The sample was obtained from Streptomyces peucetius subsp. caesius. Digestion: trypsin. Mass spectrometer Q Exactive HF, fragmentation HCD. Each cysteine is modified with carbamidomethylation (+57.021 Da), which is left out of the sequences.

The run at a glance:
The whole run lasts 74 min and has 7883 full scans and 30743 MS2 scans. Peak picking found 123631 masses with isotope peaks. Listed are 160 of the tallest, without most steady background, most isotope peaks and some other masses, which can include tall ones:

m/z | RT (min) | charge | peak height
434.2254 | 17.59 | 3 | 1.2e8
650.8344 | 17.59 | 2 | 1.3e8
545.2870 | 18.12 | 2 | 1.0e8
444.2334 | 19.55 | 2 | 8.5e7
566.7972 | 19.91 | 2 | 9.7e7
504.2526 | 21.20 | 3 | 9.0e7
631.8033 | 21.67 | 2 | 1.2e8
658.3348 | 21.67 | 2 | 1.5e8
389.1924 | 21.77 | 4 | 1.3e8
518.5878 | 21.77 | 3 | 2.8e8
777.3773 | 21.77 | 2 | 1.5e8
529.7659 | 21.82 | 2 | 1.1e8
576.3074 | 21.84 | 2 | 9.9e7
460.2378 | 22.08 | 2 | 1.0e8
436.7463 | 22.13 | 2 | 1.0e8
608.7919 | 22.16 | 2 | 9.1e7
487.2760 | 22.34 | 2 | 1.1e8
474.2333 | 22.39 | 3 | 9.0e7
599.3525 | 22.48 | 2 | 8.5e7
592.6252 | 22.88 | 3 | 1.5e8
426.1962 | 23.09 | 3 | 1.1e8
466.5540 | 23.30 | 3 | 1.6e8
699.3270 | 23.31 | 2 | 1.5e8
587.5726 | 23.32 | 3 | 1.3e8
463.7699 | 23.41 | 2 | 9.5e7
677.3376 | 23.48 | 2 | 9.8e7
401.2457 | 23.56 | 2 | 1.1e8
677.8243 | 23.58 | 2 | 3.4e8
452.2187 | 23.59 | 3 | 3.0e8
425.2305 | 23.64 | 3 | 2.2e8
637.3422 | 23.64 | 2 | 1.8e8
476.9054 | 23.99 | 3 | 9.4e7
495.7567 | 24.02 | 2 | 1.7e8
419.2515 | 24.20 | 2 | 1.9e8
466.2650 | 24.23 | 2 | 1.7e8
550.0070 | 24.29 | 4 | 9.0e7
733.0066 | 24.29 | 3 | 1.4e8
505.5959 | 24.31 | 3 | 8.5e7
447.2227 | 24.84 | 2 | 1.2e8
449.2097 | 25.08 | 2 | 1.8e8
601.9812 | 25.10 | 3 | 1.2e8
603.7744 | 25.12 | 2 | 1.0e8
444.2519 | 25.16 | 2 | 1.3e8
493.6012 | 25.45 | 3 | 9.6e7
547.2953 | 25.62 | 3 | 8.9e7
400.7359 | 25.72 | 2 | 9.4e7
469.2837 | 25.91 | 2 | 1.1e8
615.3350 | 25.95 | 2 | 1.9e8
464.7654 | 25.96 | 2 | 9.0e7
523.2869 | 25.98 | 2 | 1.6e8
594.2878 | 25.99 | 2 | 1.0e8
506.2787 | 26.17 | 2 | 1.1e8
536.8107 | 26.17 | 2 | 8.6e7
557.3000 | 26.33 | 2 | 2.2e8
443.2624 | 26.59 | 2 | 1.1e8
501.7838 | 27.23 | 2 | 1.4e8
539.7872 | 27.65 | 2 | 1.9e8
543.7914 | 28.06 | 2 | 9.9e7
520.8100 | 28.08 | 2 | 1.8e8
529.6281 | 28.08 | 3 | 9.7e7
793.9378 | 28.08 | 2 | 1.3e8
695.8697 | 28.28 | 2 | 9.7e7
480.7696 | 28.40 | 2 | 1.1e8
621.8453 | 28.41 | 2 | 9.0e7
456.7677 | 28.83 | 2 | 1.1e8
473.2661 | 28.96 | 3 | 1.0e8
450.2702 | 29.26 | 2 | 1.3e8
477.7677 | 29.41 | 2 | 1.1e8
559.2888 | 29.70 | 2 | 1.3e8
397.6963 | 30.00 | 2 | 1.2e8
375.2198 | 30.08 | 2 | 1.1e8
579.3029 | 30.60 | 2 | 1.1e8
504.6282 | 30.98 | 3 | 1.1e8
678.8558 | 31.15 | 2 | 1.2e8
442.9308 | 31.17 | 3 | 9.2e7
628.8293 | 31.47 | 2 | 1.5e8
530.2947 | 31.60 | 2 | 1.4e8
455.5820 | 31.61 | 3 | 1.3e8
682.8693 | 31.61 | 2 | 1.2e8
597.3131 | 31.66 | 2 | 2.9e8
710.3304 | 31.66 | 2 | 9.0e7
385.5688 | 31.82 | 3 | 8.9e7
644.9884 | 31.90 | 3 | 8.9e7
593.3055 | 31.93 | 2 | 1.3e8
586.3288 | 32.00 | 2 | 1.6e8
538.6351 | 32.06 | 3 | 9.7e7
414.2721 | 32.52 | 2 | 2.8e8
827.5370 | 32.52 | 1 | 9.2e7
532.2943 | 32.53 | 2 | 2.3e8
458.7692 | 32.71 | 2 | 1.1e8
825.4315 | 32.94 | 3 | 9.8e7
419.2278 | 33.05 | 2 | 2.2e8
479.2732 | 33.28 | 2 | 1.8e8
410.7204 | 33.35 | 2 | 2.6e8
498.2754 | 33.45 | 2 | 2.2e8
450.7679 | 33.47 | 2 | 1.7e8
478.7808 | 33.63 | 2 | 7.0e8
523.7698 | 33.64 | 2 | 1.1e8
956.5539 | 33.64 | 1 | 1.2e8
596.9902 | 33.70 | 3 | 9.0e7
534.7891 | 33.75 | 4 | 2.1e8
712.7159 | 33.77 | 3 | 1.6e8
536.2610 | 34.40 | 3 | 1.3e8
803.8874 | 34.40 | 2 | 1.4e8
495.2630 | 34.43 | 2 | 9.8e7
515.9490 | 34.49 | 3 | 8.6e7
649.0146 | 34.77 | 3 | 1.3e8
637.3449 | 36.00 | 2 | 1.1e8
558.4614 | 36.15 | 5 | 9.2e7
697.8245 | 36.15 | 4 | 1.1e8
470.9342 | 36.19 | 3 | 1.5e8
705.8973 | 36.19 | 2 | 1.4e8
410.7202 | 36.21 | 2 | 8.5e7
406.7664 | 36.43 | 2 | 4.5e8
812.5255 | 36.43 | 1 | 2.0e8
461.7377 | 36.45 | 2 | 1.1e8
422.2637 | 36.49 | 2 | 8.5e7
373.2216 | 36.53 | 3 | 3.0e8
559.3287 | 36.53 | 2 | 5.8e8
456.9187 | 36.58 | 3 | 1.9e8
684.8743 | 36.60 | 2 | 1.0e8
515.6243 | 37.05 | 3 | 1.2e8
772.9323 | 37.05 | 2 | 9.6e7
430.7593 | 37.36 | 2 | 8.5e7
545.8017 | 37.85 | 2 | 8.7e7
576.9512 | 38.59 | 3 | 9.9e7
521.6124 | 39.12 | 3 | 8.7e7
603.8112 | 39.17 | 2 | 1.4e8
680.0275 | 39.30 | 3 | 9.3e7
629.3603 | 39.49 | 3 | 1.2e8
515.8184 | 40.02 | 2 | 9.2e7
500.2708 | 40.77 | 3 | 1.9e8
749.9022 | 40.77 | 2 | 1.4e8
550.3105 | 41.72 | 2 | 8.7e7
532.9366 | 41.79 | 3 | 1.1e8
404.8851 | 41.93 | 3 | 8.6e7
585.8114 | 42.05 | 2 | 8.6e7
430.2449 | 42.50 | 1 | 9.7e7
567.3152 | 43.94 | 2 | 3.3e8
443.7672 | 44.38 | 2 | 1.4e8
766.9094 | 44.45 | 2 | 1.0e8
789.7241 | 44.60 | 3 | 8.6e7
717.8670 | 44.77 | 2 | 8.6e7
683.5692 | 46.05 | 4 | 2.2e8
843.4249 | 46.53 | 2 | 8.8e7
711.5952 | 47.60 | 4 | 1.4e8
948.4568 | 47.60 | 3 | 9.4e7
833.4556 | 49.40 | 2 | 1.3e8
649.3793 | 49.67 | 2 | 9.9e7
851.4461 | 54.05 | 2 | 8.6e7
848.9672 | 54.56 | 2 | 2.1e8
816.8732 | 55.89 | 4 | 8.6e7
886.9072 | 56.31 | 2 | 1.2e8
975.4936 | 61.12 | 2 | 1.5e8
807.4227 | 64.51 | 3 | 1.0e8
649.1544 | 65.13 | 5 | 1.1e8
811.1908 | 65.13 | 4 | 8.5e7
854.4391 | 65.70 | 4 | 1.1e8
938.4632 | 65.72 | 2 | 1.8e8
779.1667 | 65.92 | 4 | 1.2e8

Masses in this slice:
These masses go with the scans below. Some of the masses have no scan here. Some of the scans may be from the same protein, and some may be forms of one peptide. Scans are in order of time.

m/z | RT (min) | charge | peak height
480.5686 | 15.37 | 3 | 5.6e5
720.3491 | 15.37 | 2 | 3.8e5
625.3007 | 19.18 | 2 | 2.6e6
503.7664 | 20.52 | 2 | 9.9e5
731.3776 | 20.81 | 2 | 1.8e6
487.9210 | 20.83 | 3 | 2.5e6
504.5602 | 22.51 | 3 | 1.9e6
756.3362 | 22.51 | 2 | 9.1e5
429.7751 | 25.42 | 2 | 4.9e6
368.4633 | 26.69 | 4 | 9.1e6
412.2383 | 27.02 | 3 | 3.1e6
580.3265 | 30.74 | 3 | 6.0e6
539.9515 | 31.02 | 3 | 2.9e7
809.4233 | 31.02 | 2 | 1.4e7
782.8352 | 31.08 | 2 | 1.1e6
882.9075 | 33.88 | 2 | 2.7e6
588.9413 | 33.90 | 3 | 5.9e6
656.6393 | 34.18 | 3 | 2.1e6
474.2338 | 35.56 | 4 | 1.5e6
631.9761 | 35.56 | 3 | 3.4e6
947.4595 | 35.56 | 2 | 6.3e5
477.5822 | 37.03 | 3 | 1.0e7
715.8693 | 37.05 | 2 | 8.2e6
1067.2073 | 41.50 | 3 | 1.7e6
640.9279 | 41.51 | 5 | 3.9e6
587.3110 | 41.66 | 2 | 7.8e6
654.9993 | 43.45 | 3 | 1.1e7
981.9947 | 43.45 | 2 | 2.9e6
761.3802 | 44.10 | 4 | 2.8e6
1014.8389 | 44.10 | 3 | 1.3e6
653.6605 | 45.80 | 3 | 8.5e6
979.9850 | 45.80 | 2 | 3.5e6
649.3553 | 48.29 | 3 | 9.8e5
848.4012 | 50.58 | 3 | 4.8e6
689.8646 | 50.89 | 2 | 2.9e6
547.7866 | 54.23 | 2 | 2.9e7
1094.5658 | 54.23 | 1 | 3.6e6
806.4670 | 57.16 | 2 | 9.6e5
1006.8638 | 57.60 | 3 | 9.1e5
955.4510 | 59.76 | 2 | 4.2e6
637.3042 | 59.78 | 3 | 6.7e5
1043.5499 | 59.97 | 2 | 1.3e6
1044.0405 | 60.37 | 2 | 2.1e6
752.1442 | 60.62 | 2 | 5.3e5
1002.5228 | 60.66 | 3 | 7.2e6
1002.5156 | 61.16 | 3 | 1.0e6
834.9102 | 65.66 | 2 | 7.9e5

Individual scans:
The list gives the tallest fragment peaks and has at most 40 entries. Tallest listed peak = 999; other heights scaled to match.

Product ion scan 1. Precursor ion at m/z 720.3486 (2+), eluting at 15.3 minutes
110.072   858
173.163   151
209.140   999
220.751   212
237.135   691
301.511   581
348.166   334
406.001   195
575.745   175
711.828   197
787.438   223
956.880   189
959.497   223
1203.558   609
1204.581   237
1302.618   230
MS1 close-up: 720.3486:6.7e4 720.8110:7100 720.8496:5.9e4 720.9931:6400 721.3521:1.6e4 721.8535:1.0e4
Top hit: HVEDGDRVEAGQK
Estimated probability: 0.90
Marked peaks:
imm H: 110.072
a2: 209.140
b2: 237.135
b3-H2O: 348.166
parent-NH3 2+: 711.828
y7: 787.438
y9: 959.497
y11: 1203.558
y12: 1302.618

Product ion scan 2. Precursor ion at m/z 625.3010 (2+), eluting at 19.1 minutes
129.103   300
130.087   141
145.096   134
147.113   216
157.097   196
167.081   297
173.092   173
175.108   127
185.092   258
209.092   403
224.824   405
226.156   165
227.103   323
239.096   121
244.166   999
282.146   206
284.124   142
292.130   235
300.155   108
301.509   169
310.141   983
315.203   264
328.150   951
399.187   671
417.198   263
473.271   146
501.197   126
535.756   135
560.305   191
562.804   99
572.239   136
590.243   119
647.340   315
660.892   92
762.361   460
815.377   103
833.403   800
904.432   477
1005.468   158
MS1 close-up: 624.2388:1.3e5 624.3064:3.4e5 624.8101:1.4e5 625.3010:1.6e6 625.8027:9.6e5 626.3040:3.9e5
Top hit: [+42.0106]-TTTAADSSGTAPK
Estimated probability: 0.99
Marked peaks:
y1-H2O: 129.103
y1-NH3: 130.087
int. TA-CO: 145.096
y1: 147.113
int. TA: 173.092
y2-H2O: 226.156
b2-H2O: 227.103
y2: 244.166
y3: 315.203
b3-H2O: 328.150
b4-H2O: 399.187
b4: 417.198
y5: 473.271
y6: 560.305
y7: 647.340
y8: 762.361
y9: 833.403
y10: 904.432

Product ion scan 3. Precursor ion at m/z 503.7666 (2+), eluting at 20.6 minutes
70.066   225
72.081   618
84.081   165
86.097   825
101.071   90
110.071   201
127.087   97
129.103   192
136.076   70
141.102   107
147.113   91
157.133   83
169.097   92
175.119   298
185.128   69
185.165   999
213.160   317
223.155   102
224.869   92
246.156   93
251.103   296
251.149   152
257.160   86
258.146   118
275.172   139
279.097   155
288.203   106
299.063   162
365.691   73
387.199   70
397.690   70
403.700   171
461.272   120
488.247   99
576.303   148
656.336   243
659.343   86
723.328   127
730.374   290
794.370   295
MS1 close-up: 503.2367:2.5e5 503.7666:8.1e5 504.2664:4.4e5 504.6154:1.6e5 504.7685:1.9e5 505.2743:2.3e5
Top hit: VLAM[+15.9949]DSVQK
Estimated probability: 0.99
Marked peaks:
imm V: 72.081
imm K-NH3: 84.081
imm L/I: 86.097
imm Q: 101.071
y1-H2O: 129.103
y1: 147.113
int. LA-CO: 157.133
int. LA: 185.128
a2: 185.165
b2: 213.160
y2-H2O: 257.160
y2-NH3: 258.146
y2: 275.172
y7-CH4SO 2+: 365.691
y7 2+: 397.690
y4: 461.272
y5: 576.303
y6: 723.328
y7-CH4SO: 730.374
y7: 794.370

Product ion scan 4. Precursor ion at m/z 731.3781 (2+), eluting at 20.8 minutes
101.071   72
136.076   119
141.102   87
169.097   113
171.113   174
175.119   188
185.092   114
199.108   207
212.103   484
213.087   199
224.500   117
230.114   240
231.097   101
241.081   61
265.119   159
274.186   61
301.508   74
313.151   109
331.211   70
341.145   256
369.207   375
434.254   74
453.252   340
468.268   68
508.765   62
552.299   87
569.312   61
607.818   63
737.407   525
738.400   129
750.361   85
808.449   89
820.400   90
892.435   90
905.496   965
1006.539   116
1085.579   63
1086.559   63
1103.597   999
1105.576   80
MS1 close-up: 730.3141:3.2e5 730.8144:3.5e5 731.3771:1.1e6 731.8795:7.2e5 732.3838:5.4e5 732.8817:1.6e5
Top hit: GATEPTPAPATHGVR
Estimated probability: 0.99
Marked peaks:
a2: 101.071
int. PA-CO: 141.102
int. PA: 169.097
int. PT-CO: 171.113
y1: 175.119
int. PT: 199.108
b3-H2O: 212.103
int. TE-H2O: 213.087
b3: 230.114
int. TE: 231.097
y2: 274.186
y3: 331.211
b4-H2O: 341.145
y7 2+: 369.207
y9 2+: 453.252
y4: 468.268
y11 2+: 552.299
y5: 569.312
y12-H2O 2+: 607.818
y7: 737.407
y8: 808.449
y9: 905.496
y10: 1006.539
y11-H2O: 1085.579
y11-NH3: 1086.559
y11: 1103.597

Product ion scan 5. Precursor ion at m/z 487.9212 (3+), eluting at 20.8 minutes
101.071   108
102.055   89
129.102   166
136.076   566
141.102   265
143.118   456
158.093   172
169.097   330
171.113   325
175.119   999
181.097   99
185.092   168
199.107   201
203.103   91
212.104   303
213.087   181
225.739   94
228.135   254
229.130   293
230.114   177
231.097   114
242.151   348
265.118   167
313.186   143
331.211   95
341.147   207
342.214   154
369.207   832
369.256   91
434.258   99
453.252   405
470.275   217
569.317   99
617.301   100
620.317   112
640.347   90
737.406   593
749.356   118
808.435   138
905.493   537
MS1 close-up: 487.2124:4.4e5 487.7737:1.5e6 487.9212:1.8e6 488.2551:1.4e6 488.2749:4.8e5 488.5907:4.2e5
Same neutral mass as scan 4, at another charge and at about the same time. Shared peaks include scan 4's y1, y3, y5, y7, y7 2+, y8, y9 and y9 2+.
Top hit: GATEPTPAPATHGVR
Estimated probability: 0.99
Marked peaks:
a2: 101.071
imm E: 102.055
int. PA-CO: 141.102
y1-NH3: 158.093
int. PA: 169.097
int. PT-CO: 171.113
y1: 175.119
int. PT-H2O: 181.097
int. PT: 199.107
int. TE-CO: 203.103
b3-H2O: 212.104
int. TE-H2O: 213.087
b3: 230.114
int. TE: 231.097
y3: 331.211
b4-H2O: 341.147
y7 2+: 369.207
y9 2+: 453.252
y5: 569.317
y6: 640.347
y7: 737.406
y8: 808.435
y9: 905.493

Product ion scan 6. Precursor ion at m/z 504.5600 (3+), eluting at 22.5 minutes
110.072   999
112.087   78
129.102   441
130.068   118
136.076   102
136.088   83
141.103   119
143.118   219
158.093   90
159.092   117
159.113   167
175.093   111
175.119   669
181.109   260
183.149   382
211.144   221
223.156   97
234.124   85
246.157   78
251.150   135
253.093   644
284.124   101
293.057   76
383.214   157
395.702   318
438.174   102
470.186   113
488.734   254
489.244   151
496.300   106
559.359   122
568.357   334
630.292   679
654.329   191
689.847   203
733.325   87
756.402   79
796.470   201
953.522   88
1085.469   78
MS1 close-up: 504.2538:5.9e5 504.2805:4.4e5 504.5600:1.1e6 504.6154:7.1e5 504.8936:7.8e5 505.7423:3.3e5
Top hit: HDPADADWTGRDR
Estimated probability: 0.90
Marked peaks:
imm H: 110.072
imm R-NH3: 112.087
y1-NH3: 158.093
imm W: 159.092
y1: 175.119
b2: 253.093
int. DPA: 284.124
y6 2+: 395.702
int. PADAD: 470.186
y8 2+: 488.734
y11 2+: 630.292

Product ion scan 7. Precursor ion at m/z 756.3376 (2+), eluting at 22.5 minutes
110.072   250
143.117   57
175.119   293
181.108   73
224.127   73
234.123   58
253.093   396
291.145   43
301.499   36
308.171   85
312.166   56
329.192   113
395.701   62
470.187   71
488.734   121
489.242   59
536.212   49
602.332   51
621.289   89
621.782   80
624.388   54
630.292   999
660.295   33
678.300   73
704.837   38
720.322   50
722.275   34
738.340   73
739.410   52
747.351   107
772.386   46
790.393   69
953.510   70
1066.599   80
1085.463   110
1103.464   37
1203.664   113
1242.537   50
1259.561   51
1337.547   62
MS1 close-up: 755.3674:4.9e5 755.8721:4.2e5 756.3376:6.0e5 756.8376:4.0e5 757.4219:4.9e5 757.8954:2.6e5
Same neutral mass as scan 6, at another charge and at about the same time. The peaks in common include scan 6's b2, y1, y6 2+, y8 2+ and y11 2+.
Top hit: HDPADADWTGRDR
Estimated probability: 0.90
Marked peaks:
imm H: 110.072
y1: 175.119
b2: 253.093
y6 2+: 395.701
int. PADAD: 470.187
y8 2+: 488.734
b5: 536.212
y11-H2O 2+: 621.289
y11-NH3 2+: 621.782
y11 2+: 630.292
b7: 722.275
y6-H2O: 772.386
y6: 790.393
y11-NH3: 1242.537
b12: 1337.547

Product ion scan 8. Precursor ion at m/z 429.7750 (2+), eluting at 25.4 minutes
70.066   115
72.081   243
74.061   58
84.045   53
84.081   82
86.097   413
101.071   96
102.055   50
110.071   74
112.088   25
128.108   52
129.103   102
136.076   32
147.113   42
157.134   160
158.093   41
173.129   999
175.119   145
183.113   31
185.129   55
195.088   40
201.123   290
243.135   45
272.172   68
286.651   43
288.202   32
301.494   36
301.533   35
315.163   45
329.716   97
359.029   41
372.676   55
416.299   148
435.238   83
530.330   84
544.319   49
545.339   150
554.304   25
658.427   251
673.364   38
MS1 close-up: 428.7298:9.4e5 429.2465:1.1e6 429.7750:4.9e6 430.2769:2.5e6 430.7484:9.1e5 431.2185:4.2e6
Top hit: TVIELRK
Estimated probability: 0.60
Marked peaks:
imm V: 72.081
a1: 74.061
imm E-H2O: 84.045
imm K-NH3: 84.081
imm L/I: 86.097
imm E: 102.055
imm R-NH3: 112.088
y1-H2O: 129.103
y1: 147.113
a2: 173.129
b2-H2O: 183.113
b2: 201.123
int. IE: 243.135
y5 2+: 329.716
y3: 416.299
y4: 545.339
y5: 658.427

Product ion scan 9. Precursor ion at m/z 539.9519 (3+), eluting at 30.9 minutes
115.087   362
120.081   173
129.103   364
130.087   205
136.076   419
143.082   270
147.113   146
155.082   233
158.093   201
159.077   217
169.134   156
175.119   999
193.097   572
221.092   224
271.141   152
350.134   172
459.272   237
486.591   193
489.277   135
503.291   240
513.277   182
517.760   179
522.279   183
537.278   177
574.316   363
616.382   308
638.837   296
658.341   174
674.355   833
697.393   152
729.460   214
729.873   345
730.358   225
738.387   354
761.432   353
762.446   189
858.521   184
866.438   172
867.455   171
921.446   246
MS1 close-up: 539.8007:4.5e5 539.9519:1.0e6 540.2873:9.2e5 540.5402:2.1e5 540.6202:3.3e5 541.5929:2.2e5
Top hit: AAQAETERPSFIAAR
Estimated probability: 0.99
Marked peaks:
a2: 115.087
imm F: 120.081
b2: 143.082
y1-NH3: 158.093
y1: 175.119
b3: 271.141
y8 2+: 459.272
y10 2+: 574.316
y11 2+: 638.837
y12 2+: 674.355
y13-NH3 2+: 729.873
y13 2+: 738.387
y7: 761.432

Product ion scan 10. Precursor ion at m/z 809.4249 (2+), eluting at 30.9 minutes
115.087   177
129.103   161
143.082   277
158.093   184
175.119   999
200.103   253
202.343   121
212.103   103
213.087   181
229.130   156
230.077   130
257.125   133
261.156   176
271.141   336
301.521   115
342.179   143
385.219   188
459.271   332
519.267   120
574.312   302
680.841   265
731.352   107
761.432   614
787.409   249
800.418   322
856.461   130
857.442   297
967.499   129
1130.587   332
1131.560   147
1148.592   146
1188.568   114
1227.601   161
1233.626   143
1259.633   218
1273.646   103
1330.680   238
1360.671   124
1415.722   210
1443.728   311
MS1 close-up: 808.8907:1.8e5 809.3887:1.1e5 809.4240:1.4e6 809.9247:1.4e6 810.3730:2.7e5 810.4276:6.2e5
The same neutral mass as scan 9, at another charge and at about the same time. The peaks in common include scan 9's b2, b3, y1, y7, y8 2+ and y10 2+.
Top hit: AAQAETERPSFIAAR
Estimated probability: 0.99
Marked peaks:
a2: 115.087
b2: 143.082
y1-NH3: 158.093
y1: 175.119
int. AQ: 200.103
y2-NH3: 229.130
b3: 271.141
b4: 342.179
y8 2+: 459.271
y10 2+: 574.312
y7: 761.432
parent-H2O 2+: 800.418
b11: 1188.568
y11-NH3: 1259.633
y12-NH3: 1330.680
b14: 1443.728

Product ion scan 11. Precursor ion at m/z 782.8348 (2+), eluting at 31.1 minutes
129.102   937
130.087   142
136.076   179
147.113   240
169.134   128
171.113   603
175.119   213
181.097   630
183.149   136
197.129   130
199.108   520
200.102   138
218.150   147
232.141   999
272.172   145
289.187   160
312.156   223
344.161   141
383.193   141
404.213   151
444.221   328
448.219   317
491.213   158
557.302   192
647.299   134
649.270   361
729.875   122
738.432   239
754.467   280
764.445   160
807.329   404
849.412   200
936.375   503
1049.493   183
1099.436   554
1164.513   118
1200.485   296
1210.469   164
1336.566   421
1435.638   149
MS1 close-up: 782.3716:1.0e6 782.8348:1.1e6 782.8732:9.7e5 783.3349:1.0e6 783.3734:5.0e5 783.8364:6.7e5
Top hit: [-17.0265]-QGVPTYECNEDAAK
Estimated probability: 0.99
Marked peaks:
y1-H2O: 129.102
y1-NH3: 130.087
imm Y: 136.076
y1: 147.113
y2: 218.150
y3: 289.187
y4: 404.213
b5-H2O: 448.219
int. PTYE: 491.213
y6: 647.299
y11 2+: 649.270
y7: 807.329
y8: 936.375
y9: 1099.436
y10: 1200.485

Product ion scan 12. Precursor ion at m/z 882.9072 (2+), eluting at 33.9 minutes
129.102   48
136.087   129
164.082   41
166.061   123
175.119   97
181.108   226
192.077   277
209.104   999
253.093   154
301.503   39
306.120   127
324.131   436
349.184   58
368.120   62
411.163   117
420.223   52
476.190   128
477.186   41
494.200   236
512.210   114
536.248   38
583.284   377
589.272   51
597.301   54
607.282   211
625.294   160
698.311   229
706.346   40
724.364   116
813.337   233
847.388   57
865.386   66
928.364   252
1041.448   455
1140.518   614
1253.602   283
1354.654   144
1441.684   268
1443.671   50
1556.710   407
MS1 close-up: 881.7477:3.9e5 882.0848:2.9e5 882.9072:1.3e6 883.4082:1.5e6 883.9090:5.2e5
Top hit: AHDSTIVLDDDYASSR
Estimated probability: 0.99
Marked peaks:
y1: 175.119
a2: 181.108
b2: 209.104
int. HD: 253.093
b3-H2O: 306.120
b3: 324.131
y3: 349.184
b4: 411.163
y4: 420.223
b5-H2O: 494.200
b5: 512.210
y5: 583.284
a6: 597.301
b6-H2O: 607.282
b6: 625.294
y6: 698.311
b7-H2O: 706.346
b7: 724.364
y7: 813.337
y15 2+: 847.388
y8: 928.364
y9: 1041.448
y10: 1140.518
y11: 1253.602
y12: 1354.654
y13: 1441.684
y14: 1556.710

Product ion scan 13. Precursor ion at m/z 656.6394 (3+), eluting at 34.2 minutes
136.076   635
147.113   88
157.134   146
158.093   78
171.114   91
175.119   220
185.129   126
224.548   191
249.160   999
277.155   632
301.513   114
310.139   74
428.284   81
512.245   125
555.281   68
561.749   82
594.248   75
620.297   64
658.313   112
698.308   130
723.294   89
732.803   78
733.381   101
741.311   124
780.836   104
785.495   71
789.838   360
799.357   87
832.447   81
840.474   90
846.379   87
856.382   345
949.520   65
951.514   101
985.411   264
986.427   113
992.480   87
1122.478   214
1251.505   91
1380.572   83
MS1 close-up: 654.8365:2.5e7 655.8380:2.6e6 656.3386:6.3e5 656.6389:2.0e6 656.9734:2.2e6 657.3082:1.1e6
Top hit: IYLPTEEHEGTGESYSR
Estimated probability: 0.70
Could also be: LYLPTEEHEGTGESYSR (0.25)
Marked peaks under the best match:
imm Y: 136.076
y1-NH3: 158.093
y1: 175.119
a2: 249.160
b2: 277.155
y4: 512.245
y10 2+: 561.749
int. PTEEH: 594.248
y6: 698.308
int. PTEEHE: 723.294
y13-NH3 2+: 732.803
y13 2+: 741.311
y14-H2O 2+: 780.836
y14 2+: 789.838
y7: 799.357
y15 2+: 846.379
y8: 856.382
y9: 985.411
y10: 1122.478
y11: 1251.505
y12: 1380.572

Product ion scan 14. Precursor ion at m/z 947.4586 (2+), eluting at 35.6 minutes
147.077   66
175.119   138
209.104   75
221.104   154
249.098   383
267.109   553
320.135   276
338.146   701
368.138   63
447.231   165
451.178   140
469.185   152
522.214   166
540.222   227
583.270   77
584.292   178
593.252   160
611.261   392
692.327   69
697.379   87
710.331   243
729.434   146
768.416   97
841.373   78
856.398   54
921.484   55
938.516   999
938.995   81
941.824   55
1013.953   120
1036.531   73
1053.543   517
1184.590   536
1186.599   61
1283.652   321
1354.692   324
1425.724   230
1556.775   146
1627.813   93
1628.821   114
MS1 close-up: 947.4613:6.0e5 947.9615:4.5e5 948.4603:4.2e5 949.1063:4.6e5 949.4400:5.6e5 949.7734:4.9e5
Top hit: EHAMAAVMN[+0.9840]GIALHGNTR
Estimated probability: 0.99
Marked peaks:
y1: 175.119
int. HA: 209.104
b2-H2O: 249.098
b2: 267.109
b3-H2O: 320.135
b3: 338.146
y4: 447.231
b4-H2O: 451.178
b4: 469.185
b5-H2O: 522.214
b5: 540.222
a6: 583.270
y5: 584.292
b6-H2O: 593.252
b6: 611.261
b7-H2O: 692.327
y6: 697.379
b7: 710.331
y7: 768.416
b8: 841.373
y9-NH3: 921.484
y9: 938.516
y10-NH3: 1036.531
y10: 1053.543
y11: 1184.590
y12: 1283.652
y13: 1354.692
y14: 1425.724
y15: 1556.775
y16: 1627.813
y16 13C: 1628.821

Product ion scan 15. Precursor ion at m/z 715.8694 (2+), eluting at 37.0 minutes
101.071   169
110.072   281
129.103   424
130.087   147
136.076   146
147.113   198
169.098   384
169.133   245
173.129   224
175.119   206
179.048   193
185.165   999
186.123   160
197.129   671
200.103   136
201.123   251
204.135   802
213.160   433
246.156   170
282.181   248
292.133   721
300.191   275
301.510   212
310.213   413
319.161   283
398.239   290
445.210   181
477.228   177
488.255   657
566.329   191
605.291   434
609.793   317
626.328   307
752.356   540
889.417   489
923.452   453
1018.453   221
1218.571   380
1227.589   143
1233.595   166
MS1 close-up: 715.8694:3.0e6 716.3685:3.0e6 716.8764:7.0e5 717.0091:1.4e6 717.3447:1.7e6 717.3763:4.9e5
Top hit: IVSLEHFGASADGK
Estimated probability: 0.99
Marked peaks:
imm H: 110.072
y1-H2O: 129.103
y1-NH3: 130.087
y1: 147.113
int. SL-CO: 173.129
a2: 185.165
y2-H2O: 186.123
int. SL: 201.123
y2: 204.135
b2: 213.160
b3-H2O: 282.181
b3: 300.191
y3: 319.161
y9 2+: 445.210
y5: 477.228
y7: 605.291
y12 2+: 609.793
y8: 752.356
y9: 889.417
y10: 1018.453
y12: 1218.571
b12: 1227.589

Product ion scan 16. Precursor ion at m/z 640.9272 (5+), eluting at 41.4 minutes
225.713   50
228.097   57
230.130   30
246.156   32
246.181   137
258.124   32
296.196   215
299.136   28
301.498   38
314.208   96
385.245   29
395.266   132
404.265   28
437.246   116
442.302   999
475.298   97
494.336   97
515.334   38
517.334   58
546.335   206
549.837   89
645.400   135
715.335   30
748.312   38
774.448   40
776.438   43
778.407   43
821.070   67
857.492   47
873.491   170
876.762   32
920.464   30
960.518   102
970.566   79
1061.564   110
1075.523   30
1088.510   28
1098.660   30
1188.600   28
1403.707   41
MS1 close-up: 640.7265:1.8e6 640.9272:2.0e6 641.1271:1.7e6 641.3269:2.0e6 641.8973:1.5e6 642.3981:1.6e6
Top hit: SIIAWPAPHAQNTEAAHGSALGDEEVAATKR at M+2
Estimated probability: 0.80
Could also be: SIIAWPAPHAQNTEAAHGSALGEDEVAATKR at M+2 (0.05)
Marked peaks under the best match:
b3-H2O: 296.196
b3: 314.208
b4: 385.245
y3: 404.265
y4: 475.298
y5: 546.335
y6: 645.400
y7: 774.448
y26 3+: 876.762
y10: 1075.523
y11: 1188.600
y14: 1403.707

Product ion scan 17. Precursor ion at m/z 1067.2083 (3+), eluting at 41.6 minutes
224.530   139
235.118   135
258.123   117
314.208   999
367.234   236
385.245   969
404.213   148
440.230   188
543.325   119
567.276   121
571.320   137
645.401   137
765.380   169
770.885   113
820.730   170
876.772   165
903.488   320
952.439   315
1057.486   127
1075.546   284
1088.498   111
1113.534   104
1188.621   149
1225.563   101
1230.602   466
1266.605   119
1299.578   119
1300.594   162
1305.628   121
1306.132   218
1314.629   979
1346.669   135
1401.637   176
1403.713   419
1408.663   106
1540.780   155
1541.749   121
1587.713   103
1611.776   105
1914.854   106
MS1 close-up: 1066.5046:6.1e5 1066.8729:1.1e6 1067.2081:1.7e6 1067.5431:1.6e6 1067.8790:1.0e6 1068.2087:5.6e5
Top hit: SIIAWPAPHAQNTEAAHGSALGDEEVAATKR at M+1
Estimated probability: 0.90
Marked peaks:
int. PH: 235.118
int. AW: 258.123
b3: 314.208
b4-H2O: 367.234
b4: 385.245
a5: 543.325
b5: 571.320
y6: 645.401
y15 2+: 770.885
y8: 903.488
y10: 1075.546
y22 2+: 1113.534
y11: 1188.621
y24 2+: 1230.602
y26-H2O 2+: 1305.628
y26-NH3 2+: 1306.132
y26 2+: 1314.629
y13: 1346.669
y14: 1403.713
y15: 1540.780

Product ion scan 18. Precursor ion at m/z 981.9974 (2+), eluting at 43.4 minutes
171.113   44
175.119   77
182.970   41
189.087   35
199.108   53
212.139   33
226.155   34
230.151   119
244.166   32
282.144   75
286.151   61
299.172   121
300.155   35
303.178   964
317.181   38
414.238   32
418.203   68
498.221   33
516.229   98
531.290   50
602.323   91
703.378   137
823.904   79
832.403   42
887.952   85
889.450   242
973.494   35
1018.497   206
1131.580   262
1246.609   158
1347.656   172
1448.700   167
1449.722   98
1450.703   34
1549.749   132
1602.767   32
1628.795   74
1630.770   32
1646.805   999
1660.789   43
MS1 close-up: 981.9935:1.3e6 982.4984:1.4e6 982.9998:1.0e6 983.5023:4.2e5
Top hit: STKPTTTDLEWTALDQR
Estimated probability: 0.99
Marked peaks:
int. PT-CO: 171.113
y1: 175.119
b2: 189.087
int. PT: 199.108
int. TK-H2O: 212.139
int. KP: 226.155
int. TK: 230.151
y2-NH3: 286.151
b3-H2O: 299.172
b3-NH3: 300.155
y2: 303.178
b3: 317.181
b4: 414.238
y3: 418.203
int. PTTTD: 516.229
y4: 531.290
y5: 602.323
y6: 703.378
y14 2+: 823.904
b8: 832.403
y15 2+: 887.952
y7: 889.450
y8: 1018.497
y9: 1131.580
y10: 1246.609
y11: 1347.656
y12: 1448.700
y13: 1549.749
y14-H2O: 1628.795
y14: 1646.805

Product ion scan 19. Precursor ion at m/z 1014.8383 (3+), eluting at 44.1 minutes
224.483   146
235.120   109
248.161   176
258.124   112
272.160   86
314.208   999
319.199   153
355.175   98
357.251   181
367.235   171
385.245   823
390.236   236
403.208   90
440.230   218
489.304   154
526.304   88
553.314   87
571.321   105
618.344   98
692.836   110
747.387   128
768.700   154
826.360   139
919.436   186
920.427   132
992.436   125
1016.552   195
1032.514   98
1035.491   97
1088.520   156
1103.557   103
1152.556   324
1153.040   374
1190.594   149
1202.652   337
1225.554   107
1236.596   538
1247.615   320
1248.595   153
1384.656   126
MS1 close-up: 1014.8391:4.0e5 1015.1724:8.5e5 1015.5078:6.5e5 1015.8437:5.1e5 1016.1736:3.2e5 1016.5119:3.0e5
Top hit: SIIAWPAPHAQNTEAAHGSALGDEEVAATK
Estimated probability: 0.85
Could also be: SIIAWPAPHAQNTEAAHGSALGEDEVAATK (0.15)
Marked peaks under the best match:
int. PH: 235.120
y2: 248.161
int. AW: 258.124
int. SAL: 272.160
b3: 314.208
y3: 319.199
int. AWP: 355.175
a4: 357.251
b4-H2O: 367.235
b4: 385.245
y4: 390.236
int. PAPH: 403.208
y5: 489.304
b5-H2O: 553.314
b5: 571.321
y6: 618.344
y14 2+: 692.836
y7: 747.387
y9: 919.436
y10: 1032.514
y21 2+: 1035.491
y11: 1103.557
y23 2+: 1152.556
y12: 1190.594
y25 2+: 1236.596
y13: 1247.615
y14: 1384.656

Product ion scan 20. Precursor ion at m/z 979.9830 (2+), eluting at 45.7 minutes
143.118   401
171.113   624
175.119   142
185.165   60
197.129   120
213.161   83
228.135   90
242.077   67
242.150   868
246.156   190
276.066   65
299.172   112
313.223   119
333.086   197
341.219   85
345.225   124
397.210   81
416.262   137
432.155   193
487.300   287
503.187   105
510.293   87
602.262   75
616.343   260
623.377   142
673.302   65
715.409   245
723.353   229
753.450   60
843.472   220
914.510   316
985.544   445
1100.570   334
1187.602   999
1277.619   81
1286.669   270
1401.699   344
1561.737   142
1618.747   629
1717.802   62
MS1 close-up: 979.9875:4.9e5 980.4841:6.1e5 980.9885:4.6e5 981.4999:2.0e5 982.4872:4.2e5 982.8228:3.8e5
Top hit: AVAVGCDVSDAAQVEAAVAR
Estimated probability: 0.99
Marked peaks:
a2: 143.118
b2: 171.113
y1: 175.119
int. QV: 228.135
b3: 242.150
y2: 246.156
int. CD: 276.066
int. AQV: 299.172
a4: 313.223
int. GCD: 333.086
b4: 341.219
y3: 345.225
y4: 416.262
int. VGCD: 432.155
y5: 487.300
y6: 616.343
b7: 673.302
y7: 715.409
y8: 843.472
y9: 914.510
y10: 985.544
y11: 1100.570
y12: 1187.602
y13: 1286.669
y14: 1401.699
y15: 1561.737
y16: 1618.747

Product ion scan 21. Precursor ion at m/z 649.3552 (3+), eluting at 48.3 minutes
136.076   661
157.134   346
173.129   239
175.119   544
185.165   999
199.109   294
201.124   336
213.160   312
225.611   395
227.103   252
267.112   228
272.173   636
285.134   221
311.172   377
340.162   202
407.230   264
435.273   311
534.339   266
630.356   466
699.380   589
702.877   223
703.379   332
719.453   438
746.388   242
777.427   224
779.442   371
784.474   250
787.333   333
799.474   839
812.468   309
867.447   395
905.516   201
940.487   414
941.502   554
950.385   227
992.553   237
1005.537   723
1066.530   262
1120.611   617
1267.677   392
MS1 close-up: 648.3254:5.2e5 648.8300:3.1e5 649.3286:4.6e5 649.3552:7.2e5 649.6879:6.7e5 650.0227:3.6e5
Against scan 15, the neutral mass is about 515.32 Da heavier. The peaks in common include that scan's b2. Moved by the same mass, divided by the ion's charge: that scan's y2 to 719.453 (y6 here), y5 to 992.553 (y9 here), y7 to 1120.611 (y11 here), y8 to 1267.677 (y12 here), y9 2+ to 702.877 (y13 2+ here).
Top hit: IVSLEHFGASADGKVLFR
Estimated probability: 0.99
Marked peaks:
y1: 175.119
a2: 185.165
b2: 213.160
y3: 435.273
y4: 534.339
y13 2+: 702.877
y13 2+ 13C: 703.379
y6: 719.453
y16 2+: 867.447
y8: 905.516
y9: 992.553
y11: 1120.611
y12: 1267.677

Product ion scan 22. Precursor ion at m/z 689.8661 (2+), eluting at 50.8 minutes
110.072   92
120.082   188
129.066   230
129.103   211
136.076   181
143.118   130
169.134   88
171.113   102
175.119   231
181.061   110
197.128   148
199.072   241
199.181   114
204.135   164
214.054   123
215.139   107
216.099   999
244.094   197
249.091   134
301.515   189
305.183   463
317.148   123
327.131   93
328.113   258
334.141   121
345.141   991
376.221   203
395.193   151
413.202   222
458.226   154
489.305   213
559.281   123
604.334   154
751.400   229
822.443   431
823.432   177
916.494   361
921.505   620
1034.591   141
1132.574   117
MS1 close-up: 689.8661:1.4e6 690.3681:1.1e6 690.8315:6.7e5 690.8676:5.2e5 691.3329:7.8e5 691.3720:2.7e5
Top hit: TNEIVAFDLATGK
Estimated probability: 0.99
Marked peaks:
imm F: 120.082
y1-H2O: 129.103
int. VA-CO: 143.118
int. VA: 171.113
b2-NH3: 199.072
y2: 204.135
b2: 216.099
int. NE: 244.094
y3: 305.183
a3: 317.148
b3-H2O: 327.131
b3-NH3: 328.113
int. AFD: 334.141
b3: 345.141
y4: 376.221
b4: 458.226
y5: 489.305
y6: 604.334
y7: 751.400
y8: 822.443
y9: 921.505
y10: 1034.591

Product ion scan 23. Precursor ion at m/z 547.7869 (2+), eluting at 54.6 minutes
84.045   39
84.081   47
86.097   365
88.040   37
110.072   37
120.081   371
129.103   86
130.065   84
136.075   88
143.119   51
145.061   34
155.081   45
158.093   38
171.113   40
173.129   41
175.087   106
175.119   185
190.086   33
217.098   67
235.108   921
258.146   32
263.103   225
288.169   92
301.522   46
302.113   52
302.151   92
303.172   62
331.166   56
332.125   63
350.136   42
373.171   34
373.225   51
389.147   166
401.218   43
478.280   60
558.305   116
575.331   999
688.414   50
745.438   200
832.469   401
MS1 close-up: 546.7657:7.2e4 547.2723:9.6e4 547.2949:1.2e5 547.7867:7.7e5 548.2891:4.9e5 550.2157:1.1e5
Top hit: DFSGLPGFVR
Estimated probability: 0.99
Marked peaks:
imm L/I: 86.097
a1: 88.040
imm F: 120.081
int. GL-CO: 143.119
int. SG: 145.061
int. PG: 155.081
y1-NH3: 158.093
int. GL: 171.113
y1: 175.119
a2: 235.108
int. SGL: 258.146
b2: 263.103
y5 2+: 288.169
int. PGF: 302.151
b3-H2O: 332.125
b3: 350.136
y7 2+: 373.225
b4-H2O: 389.147
int. PGFV: 401.218
y4: 478.280
y5-NH3: 558.305
y5: 575.331
y6: 688.414
y7: 745.438
y8: 832.469

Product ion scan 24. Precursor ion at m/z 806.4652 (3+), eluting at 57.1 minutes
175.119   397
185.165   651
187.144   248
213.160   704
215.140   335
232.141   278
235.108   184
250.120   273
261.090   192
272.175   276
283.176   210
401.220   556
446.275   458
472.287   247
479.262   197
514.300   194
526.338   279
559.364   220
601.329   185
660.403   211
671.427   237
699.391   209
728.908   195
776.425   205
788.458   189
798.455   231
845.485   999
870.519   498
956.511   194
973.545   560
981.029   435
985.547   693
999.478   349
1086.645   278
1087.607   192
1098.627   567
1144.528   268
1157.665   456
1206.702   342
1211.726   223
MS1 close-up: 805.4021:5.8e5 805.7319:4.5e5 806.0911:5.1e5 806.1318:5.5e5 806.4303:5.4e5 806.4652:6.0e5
Top hit: LVVSEGTLTGTTVALQGQTITLGR at M+2
Estimated probability: 0.90
Marked peaks:
y1: 175.119
a2: 185.165
int. TL-CO: 187.144
b2: 213.160
int. TL: 215.140
y2: 232.141
y4: 446.275
y6: 660.403
y7: 788.458
y8: 845.485
y9-NH3: 956.511
y9: 973.545
y11: 1157.665

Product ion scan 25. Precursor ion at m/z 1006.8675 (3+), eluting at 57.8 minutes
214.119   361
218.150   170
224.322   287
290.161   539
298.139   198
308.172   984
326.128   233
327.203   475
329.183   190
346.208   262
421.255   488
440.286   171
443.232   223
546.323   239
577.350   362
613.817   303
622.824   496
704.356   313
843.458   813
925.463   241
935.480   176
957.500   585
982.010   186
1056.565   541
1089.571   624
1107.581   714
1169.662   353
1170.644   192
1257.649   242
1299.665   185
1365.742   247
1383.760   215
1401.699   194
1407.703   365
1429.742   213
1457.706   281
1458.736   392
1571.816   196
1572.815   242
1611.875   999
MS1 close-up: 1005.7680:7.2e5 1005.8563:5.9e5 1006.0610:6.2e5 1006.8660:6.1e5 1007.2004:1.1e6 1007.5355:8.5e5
Top hit: HGIIGVGSVDATHYPMTLIVNPAETVQAK
Estimated probability: 0.99
Marked peaks:
int. VN: 214.119
y2: 218.150
b3-H2O: 290.161
int. PAE: 298.139
b3: 308.172
int. IVN: 327.203
y3-NH3: 329.183
y3: 346.208
b4: 421.255
int. LIVN: 440.286
int. PMTL: 443.232
y5: 546.323
b6: 577.350
b13-H2O 2+: 613.817
b13 2+: 622.824
b14 2+: 704.356
y8: 843.458
b18 2+: 925.463
y9: 957.500
b19 2+: 982.010
y10: 1056.565
b12-H2O: 1089.571
b12: 1107.581
y11: 1169.662
y25 2+: 1299.665
b14: 1407.703
y15: 1611.875

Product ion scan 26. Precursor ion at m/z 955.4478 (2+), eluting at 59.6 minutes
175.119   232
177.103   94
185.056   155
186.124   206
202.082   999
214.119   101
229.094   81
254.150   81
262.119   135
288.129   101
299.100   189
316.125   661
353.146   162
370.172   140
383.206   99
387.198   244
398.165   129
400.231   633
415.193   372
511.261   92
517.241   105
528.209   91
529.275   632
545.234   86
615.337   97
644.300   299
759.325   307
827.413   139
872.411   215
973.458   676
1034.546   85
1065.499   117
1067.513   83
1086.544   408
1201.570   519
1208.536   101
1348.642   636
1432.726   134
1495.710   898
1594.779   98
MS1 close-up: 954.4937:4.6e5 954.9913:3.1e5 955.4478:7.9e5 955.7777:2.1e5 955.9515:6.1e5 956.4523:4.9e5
Top hit: SNNVFFDITIDDEPAGR
Estimated probability: 0.90
Marked peaks:
y1: 175.119
b2-NH3: 185.056
int. NV-CO: 186.124
b2: 202.082
int. NV: 214.119
int. NN: 229.094
a3: 288.129
b3-NH3: 299.100
b3: 316.125
y4-NH3: 383.206
a4: 387.198
b4-NH3: 398.165
y4: 400.231
b4: 415.193
y5-H2O: 511.261
y5: 529.275
b5-NH3: 545.234
y6: 644.300
y7: 759.325
y8: 872.411
y9: 973.458
y10: 1086.544
y11: 1201.570
y12: 1348.642
y13: 1495.710
y14: 1594.779

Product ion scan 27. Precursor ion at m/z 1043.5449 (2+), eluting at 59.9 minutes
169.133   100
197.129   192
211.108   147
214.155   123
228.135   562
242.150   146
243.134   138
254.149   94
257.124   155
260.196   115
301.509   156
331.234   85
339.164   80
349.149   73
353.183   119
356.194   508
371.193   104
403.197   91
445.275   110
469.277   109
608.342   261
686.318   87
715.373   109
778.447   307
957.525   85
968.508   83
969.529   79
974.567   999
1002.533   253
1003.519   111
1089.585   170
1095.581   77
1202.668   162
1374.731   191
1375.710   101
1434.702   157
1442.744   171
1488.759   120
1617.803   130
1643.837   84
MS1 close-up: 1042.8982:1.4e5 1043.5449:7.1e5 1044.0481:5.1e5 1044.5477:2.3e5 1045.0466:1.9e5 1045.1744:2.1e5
Top hit: VQQLENGDLDPVGLYNALK
Estimated probability: 0.99
Marked peaks:
int. PV-CO: 169.133
int. PV: 197.129
b2-NH3: 211.108
int. QL-CO: 214.155
b2: 228.135
int. QL: 242.150
int. LE: 243.134
int. PVG: 254.149
int. QQ: 257.124
y2: 260.196
y3: 331.234
b3-NH3: 339.164
int. YNA: 349.149
int. QLE-H2O: 353.183
b3: 356.194
int. QLE: 371.193
y4: 445.275
b4: 469.277
y5: 608.342
y7: 778.447
y9-NH3: 957.525
y9: 974.567
y10: 1089.585
y11: 1202.668
y13: 1374.731
y14: 1488.759
y15: 1617.803

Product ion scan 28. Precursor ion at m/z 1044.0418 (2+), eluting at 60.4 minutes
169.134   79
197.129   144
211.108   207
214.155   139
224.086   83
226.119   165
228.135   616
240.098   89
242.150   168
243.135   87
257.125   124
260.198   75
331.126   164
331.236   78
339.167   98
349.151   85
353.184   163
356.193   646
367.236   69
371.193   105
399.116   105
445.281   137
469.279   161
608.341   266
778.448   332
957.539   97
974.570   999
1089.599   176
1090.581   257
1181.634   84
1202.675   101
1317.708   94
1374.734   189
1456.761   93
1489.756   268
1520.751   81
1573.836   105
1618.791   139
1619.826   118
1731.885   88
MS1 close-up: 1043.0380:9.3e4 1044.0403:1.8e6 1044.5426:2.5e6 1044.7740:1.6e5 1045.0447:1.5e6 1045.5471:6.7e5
Against scan 27, this peptide measures about 0.99 Da heavier. Recurring here: that scan's y3, y4, y5, y7, y9, y10, y11 and y13. Shifted by that mass: scan 27's y14 to 1489.756, y15 to 1618.791.
Top hit: VQQLEN[+0.9840]GDLDPVGLYNALK
Estimated probability: 0.99
Marked peaks:
int. PV-CO: 169.134
int. PV: 197.129
b2-NH3: 211.108
int. QL-CO: 214.155
b2: 228.135
int. QL: 242.150
int. LE: 243.135
int. QQ: 257.125
y2: 260.198
y3: 331.236
b3-NH3: 339.167
int. YNA: 349.151
int. QLE-H2O: 353.184
b3: 356.193
int. PVGL: 367.236
int. QLE: 371.193
y4: 445.281
b4: 469.279
y5: 608.341
y7: 778.448
y9-NH3: 957.539
y9: 974.570
y10: 1089.599
y11: 1202.675
y12: 1317.708
y13: 1374.734
y14: 1489.756
y15: 1618.791
y16: 1731.885

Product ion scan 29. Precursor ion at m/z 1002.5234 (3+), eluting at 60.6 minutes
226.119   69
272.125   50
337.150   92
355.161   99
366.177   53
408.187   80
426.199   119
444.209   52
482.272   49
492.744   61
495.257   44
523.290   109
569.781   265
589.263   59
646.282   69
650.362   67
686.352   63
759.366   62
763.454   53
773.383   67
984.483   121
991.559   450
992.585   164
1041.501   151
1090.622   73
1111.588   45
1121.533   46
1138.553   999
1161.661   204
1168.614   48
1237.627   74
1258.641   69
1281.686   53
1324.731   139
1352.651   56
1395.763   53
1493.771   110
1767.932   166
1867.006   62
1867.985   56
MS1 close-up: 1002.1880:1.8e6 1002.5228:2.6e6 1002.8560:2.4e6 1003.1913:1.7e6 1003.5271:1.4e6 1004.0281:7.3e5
Top hit: EAATAYGLPLRDPALLDVPGPNSYGYGVK at M+1
Estimated probability: 0.90
Marked peaks:
b3: 272.125
b4-H2O: 355.161
int. PGPN: 366.177
b5-H2O: 426.199
b5: 444.209
int. PLRD: 482.272
y9 2+: 492.744
y5: 523.290
y11 2+: 569.781
b6-H2O: 589.263
b7-H2O: 646.282
int. PLRDPA: 650.362
y6: 686.352
b8-H2O: 759.366
y7: 773.383
y9: 984.483
y10: 1041.501
y11-NH3: 1121.533
y11: 1138.553
y12: 1237.627
b12: 1258.641
y13: 1352.651
b17: 1767.932
b18: 1867.006

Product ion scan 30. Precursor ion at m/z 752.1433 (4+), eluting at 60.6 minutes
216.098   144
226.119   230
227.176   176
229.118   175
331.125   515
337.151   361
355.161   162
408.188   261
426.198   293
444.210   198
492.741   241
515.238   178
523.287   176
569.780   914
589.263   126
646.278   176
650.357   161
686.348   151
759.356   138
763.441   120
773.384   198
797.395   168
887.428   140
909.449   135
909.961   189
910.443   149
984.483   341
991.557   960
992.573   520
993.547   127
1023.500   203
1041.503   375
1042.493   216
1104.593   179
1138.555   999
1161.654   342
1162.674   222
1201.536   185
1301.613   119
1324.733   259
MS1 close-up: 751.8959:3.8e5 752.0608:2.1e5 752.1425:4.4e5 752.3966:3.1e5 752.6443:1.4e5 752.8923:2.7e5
Top hit: EAATAYGLPLRDPALLDVPGPNSYGYGVK at M+1
Estimated probability: 0.90
Marked peaks:
int. LL: 227.176
int. LD: 229.118
b4-H2O: 355.161
b5-H2O: 426.198
b5: 444.210
y9 2+: 492.741
y5: 523.287
y11 2+: 569.780
b6-H2O: 589.263
b7-H2O: 646.278
y6: 686.348
y7: 773.384
y8: 887.428
y9: 984.483
y10-H2O: 1023.500
y10: 1041.503
y11: 1138.555

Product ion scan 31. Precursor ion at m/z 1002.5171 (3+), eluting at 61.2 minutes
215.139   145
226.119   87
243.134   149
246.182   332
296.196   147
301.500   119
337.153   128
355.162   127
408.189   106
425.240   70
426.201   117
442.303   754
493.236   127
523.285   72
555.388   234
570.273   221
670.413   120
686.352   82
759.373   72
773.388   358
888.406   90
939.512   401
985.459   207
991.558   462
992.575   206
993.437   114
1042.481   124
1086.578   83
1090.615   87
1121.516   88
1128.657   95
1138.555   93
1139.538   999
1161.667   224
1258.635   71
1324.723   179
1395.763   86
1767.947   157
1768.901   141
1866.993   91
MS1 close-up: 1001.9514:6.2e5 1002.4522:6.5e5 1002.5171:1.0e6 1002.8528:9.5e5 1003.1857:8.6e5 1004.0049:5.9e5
Top hit: EAATAYGLPLRDPALLDVPGPN[+0.9840]SYGYGVK
Estimated probability: 0.90
Marked peaks:
y2: 246.182
b4-H2O: 355.162
int. LDVP: 425.240
b5-H2O: 426.201
y9 2+: 493.236
y5: 523.285
y11 2+: 570.273
y6: 686.352
b8-H2O: 759.373
y7: 773.388
y8: 888.406
y9: 985.459
y10: 1042.481
y11-H2O: 1121.516
y11: 1139.538
b12: 1258.635
b17: 1767.947
b18: 1866.993

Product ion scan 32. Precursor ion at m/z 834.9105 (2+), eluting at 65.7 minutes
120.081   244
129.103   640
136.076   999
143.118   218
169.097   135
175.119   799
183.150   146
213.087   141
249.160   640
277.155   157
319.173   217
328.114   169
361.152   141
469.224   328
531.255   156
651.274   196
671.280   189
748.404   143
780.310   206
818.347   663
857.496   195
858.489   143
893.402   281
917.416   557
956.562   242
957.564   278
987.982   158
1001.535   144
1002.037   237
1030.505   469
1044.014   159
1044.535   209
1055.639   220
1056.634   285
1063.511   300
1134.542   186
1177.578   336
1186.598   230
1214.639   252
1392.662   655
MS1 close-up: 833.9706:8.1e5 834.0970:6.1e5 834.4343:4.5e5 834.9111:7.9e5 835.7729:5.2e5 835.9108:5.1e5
Top hit: IYGGTFLVFSDYMR
Estimated probability: 0.99
Marked peaks:
imm F: 120.081
imm Y: 136.076
y1: 175.119
a2: 249.160
b2: 277.155
y3: 469.224
y5: 671.280
y6: 818.347
y7: 917.416
y8: 1030.505
y9: 1177.578
y12: 1392.662

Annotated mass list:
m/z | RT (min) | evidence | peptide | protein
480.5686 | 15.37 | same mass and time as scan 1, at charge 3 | HVEDGDRVEAGQK | -
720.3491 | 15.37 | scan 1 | HVEDGDRVEAGQK | -
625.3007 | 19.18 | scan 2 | [+42.0106]-TTTAADSSGTAPK | -
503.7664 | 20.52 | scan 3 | VLAM[+15.9949]DSVQK | tkt
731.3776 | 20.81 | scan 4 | GATEPTPAPATHGVR | -
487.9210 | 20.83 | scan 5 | GATEPTPAPATHGVR | -
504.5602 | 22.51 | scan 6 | HDPADADWTGRDR | tkt
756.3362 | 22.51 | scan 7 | HDPADADWTGRDR | tkt
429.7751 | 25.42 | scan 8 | TVIELRK (uncertain) | FHA domain-containing protein (A0ABY6I8I2), if the peptide is right
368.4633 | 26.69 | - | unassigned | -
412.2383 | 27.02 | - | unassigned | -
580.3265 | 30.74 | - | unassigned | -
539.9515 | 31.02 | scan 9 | AAQAETERPSFIAAR | tkt
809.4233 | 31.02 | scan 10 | AAQAETERPSFIAAR | tkt
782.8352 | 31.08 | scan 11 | [-17.0265]-QGVPTYECNEDAAK | tkt
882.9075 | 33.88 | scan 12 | AHDSTIVLDDDYASSR | FHA domain-containing protein (A0ABY6I8I2)
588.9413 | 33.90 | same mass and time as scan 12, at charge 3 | AHDSTIVLDDDYASSR | FHA domain-containing protein (A0ABY6I8I2)
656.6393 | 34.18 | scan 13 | IYLPTEEHEGTGESYSR (I or L uncertain) | PQQ-binding-like beta-propeller repeat protein (A0ABY6I6F1)
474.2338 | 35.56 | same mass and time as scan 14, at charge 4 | EHAMAAVMN[+0.9840]GIALHGNTR | tkt
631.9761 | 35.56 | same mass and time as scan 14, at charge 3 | EHAMAAVMN[+0.9840]GIALHGNTR | tkt
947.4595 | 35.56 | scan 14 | EHAMAAVMN[+0.9840]GIALHGNTR | tkt
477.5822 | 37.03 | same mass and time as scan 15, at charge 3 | IVSLEHFGASADGK | tkt
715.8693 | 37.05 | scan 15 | IVSLEHFGASADGK | tkt
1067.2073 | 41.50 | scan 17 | SIIAWPAPHAQNTEAAHGSALGDEEVAATKR at M+1 | tkt
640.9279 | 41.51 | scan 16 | SIIAWPAPHAQNTEAAHGSALGDEEVAATKR at M+2 (uncertain) | tkt, if the peptide is right
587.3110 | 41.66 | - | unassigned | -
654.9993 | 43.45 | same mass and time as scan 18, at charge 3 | STKPTTTDLEWTALDQR | tkt
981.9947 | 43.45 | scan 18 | STKPTTTDLEWTALDQR | tkt
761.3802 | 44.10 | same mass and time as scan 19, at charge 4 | SIIAWPAPHAQNTEAAHGSALGDEEVAATK | tkt
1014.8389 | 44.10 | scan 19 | SIIAWPAPHAQNTEAAHGSALGDEEVAATK | tkt
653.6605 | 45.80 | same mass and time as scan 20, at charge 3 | AVAVGCDVSDAAQVEAAVAR | -
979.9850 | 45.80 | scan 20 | AVAVGCDVSDAAQVEAAVAR | -
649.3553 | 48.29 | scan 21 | IVSLEHFGASADGKVLFR | tkt
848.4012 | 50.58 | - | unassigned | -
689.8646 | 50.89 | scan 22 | TNEIVAFDLATGK | PQQ-binding-like beta-propeller repeat protein (A0ABY6I6F1)
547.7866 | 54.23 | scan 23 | DFSGLPGFVR | -
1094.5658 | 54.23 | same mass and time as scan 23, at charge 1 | DFSGLPGFVR | -
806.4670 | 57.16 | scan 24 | LVVSEGTLTGTTVALQGQTITLGR at M+2 | FHA domain-containing protein (A0ABY6I8I2)
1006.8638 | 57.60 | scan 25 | HGIIGVGSVDATHYPMTLIVNPAETVQAK | -
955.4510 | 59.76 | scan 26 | SNNVFFDITIDDEPAGR | -
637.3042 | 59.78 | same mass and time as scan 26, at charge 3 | SNNVFFDITIDDEPAGR | -
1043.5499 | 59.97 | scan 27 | VQQLENGDLDPVGLYNALK | tkt
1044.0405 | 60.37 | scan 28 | VQQLEN[+0.9840]GDLDPVGLYNALK | tkt
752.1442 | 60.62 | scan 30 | EAATAYGLPLRDPALLDVPGPNSYGYGVK at M+1 | -
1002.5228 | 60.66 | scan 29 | EAATAYGLPLRDPALLDVPGPNSYGYGVK at M+1 | -
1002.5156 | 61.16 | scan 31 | EAATAYGLPLRDPALLDVPGPN[+0.9840]SYGYGVK | -
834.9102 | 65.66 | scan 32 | IYGGTFLVFSDYMR | tkt

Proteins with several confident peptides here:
- Scans 3, 6, 7, 9, 10, 11, 14, 15, 17, 18, 19, 21, 27, 28 and 32: 12 peptides of Transketolase (tkt, A0ABY6I696). These scans cover residues 2-18, 25-33, 59-71, 230-294, 435-466, 551-564 and 656-673 of its 695 residues. Scan 16 may belong here too.
- Scans 12 and 24: 2 peptides of FHA domain-containing protein (OGH68_18785, A0ABY6I8I2). These scans cover residues 78-117 of its 170 residues. Scan 8 may belong here too.
- Scans 13 and 22: 2 peptides of PQQ-binding-like beta-propeller repeat protein (OGH68_14535, A0ABY6I6F1). These scans cover residues 477-506 of its 616 residues.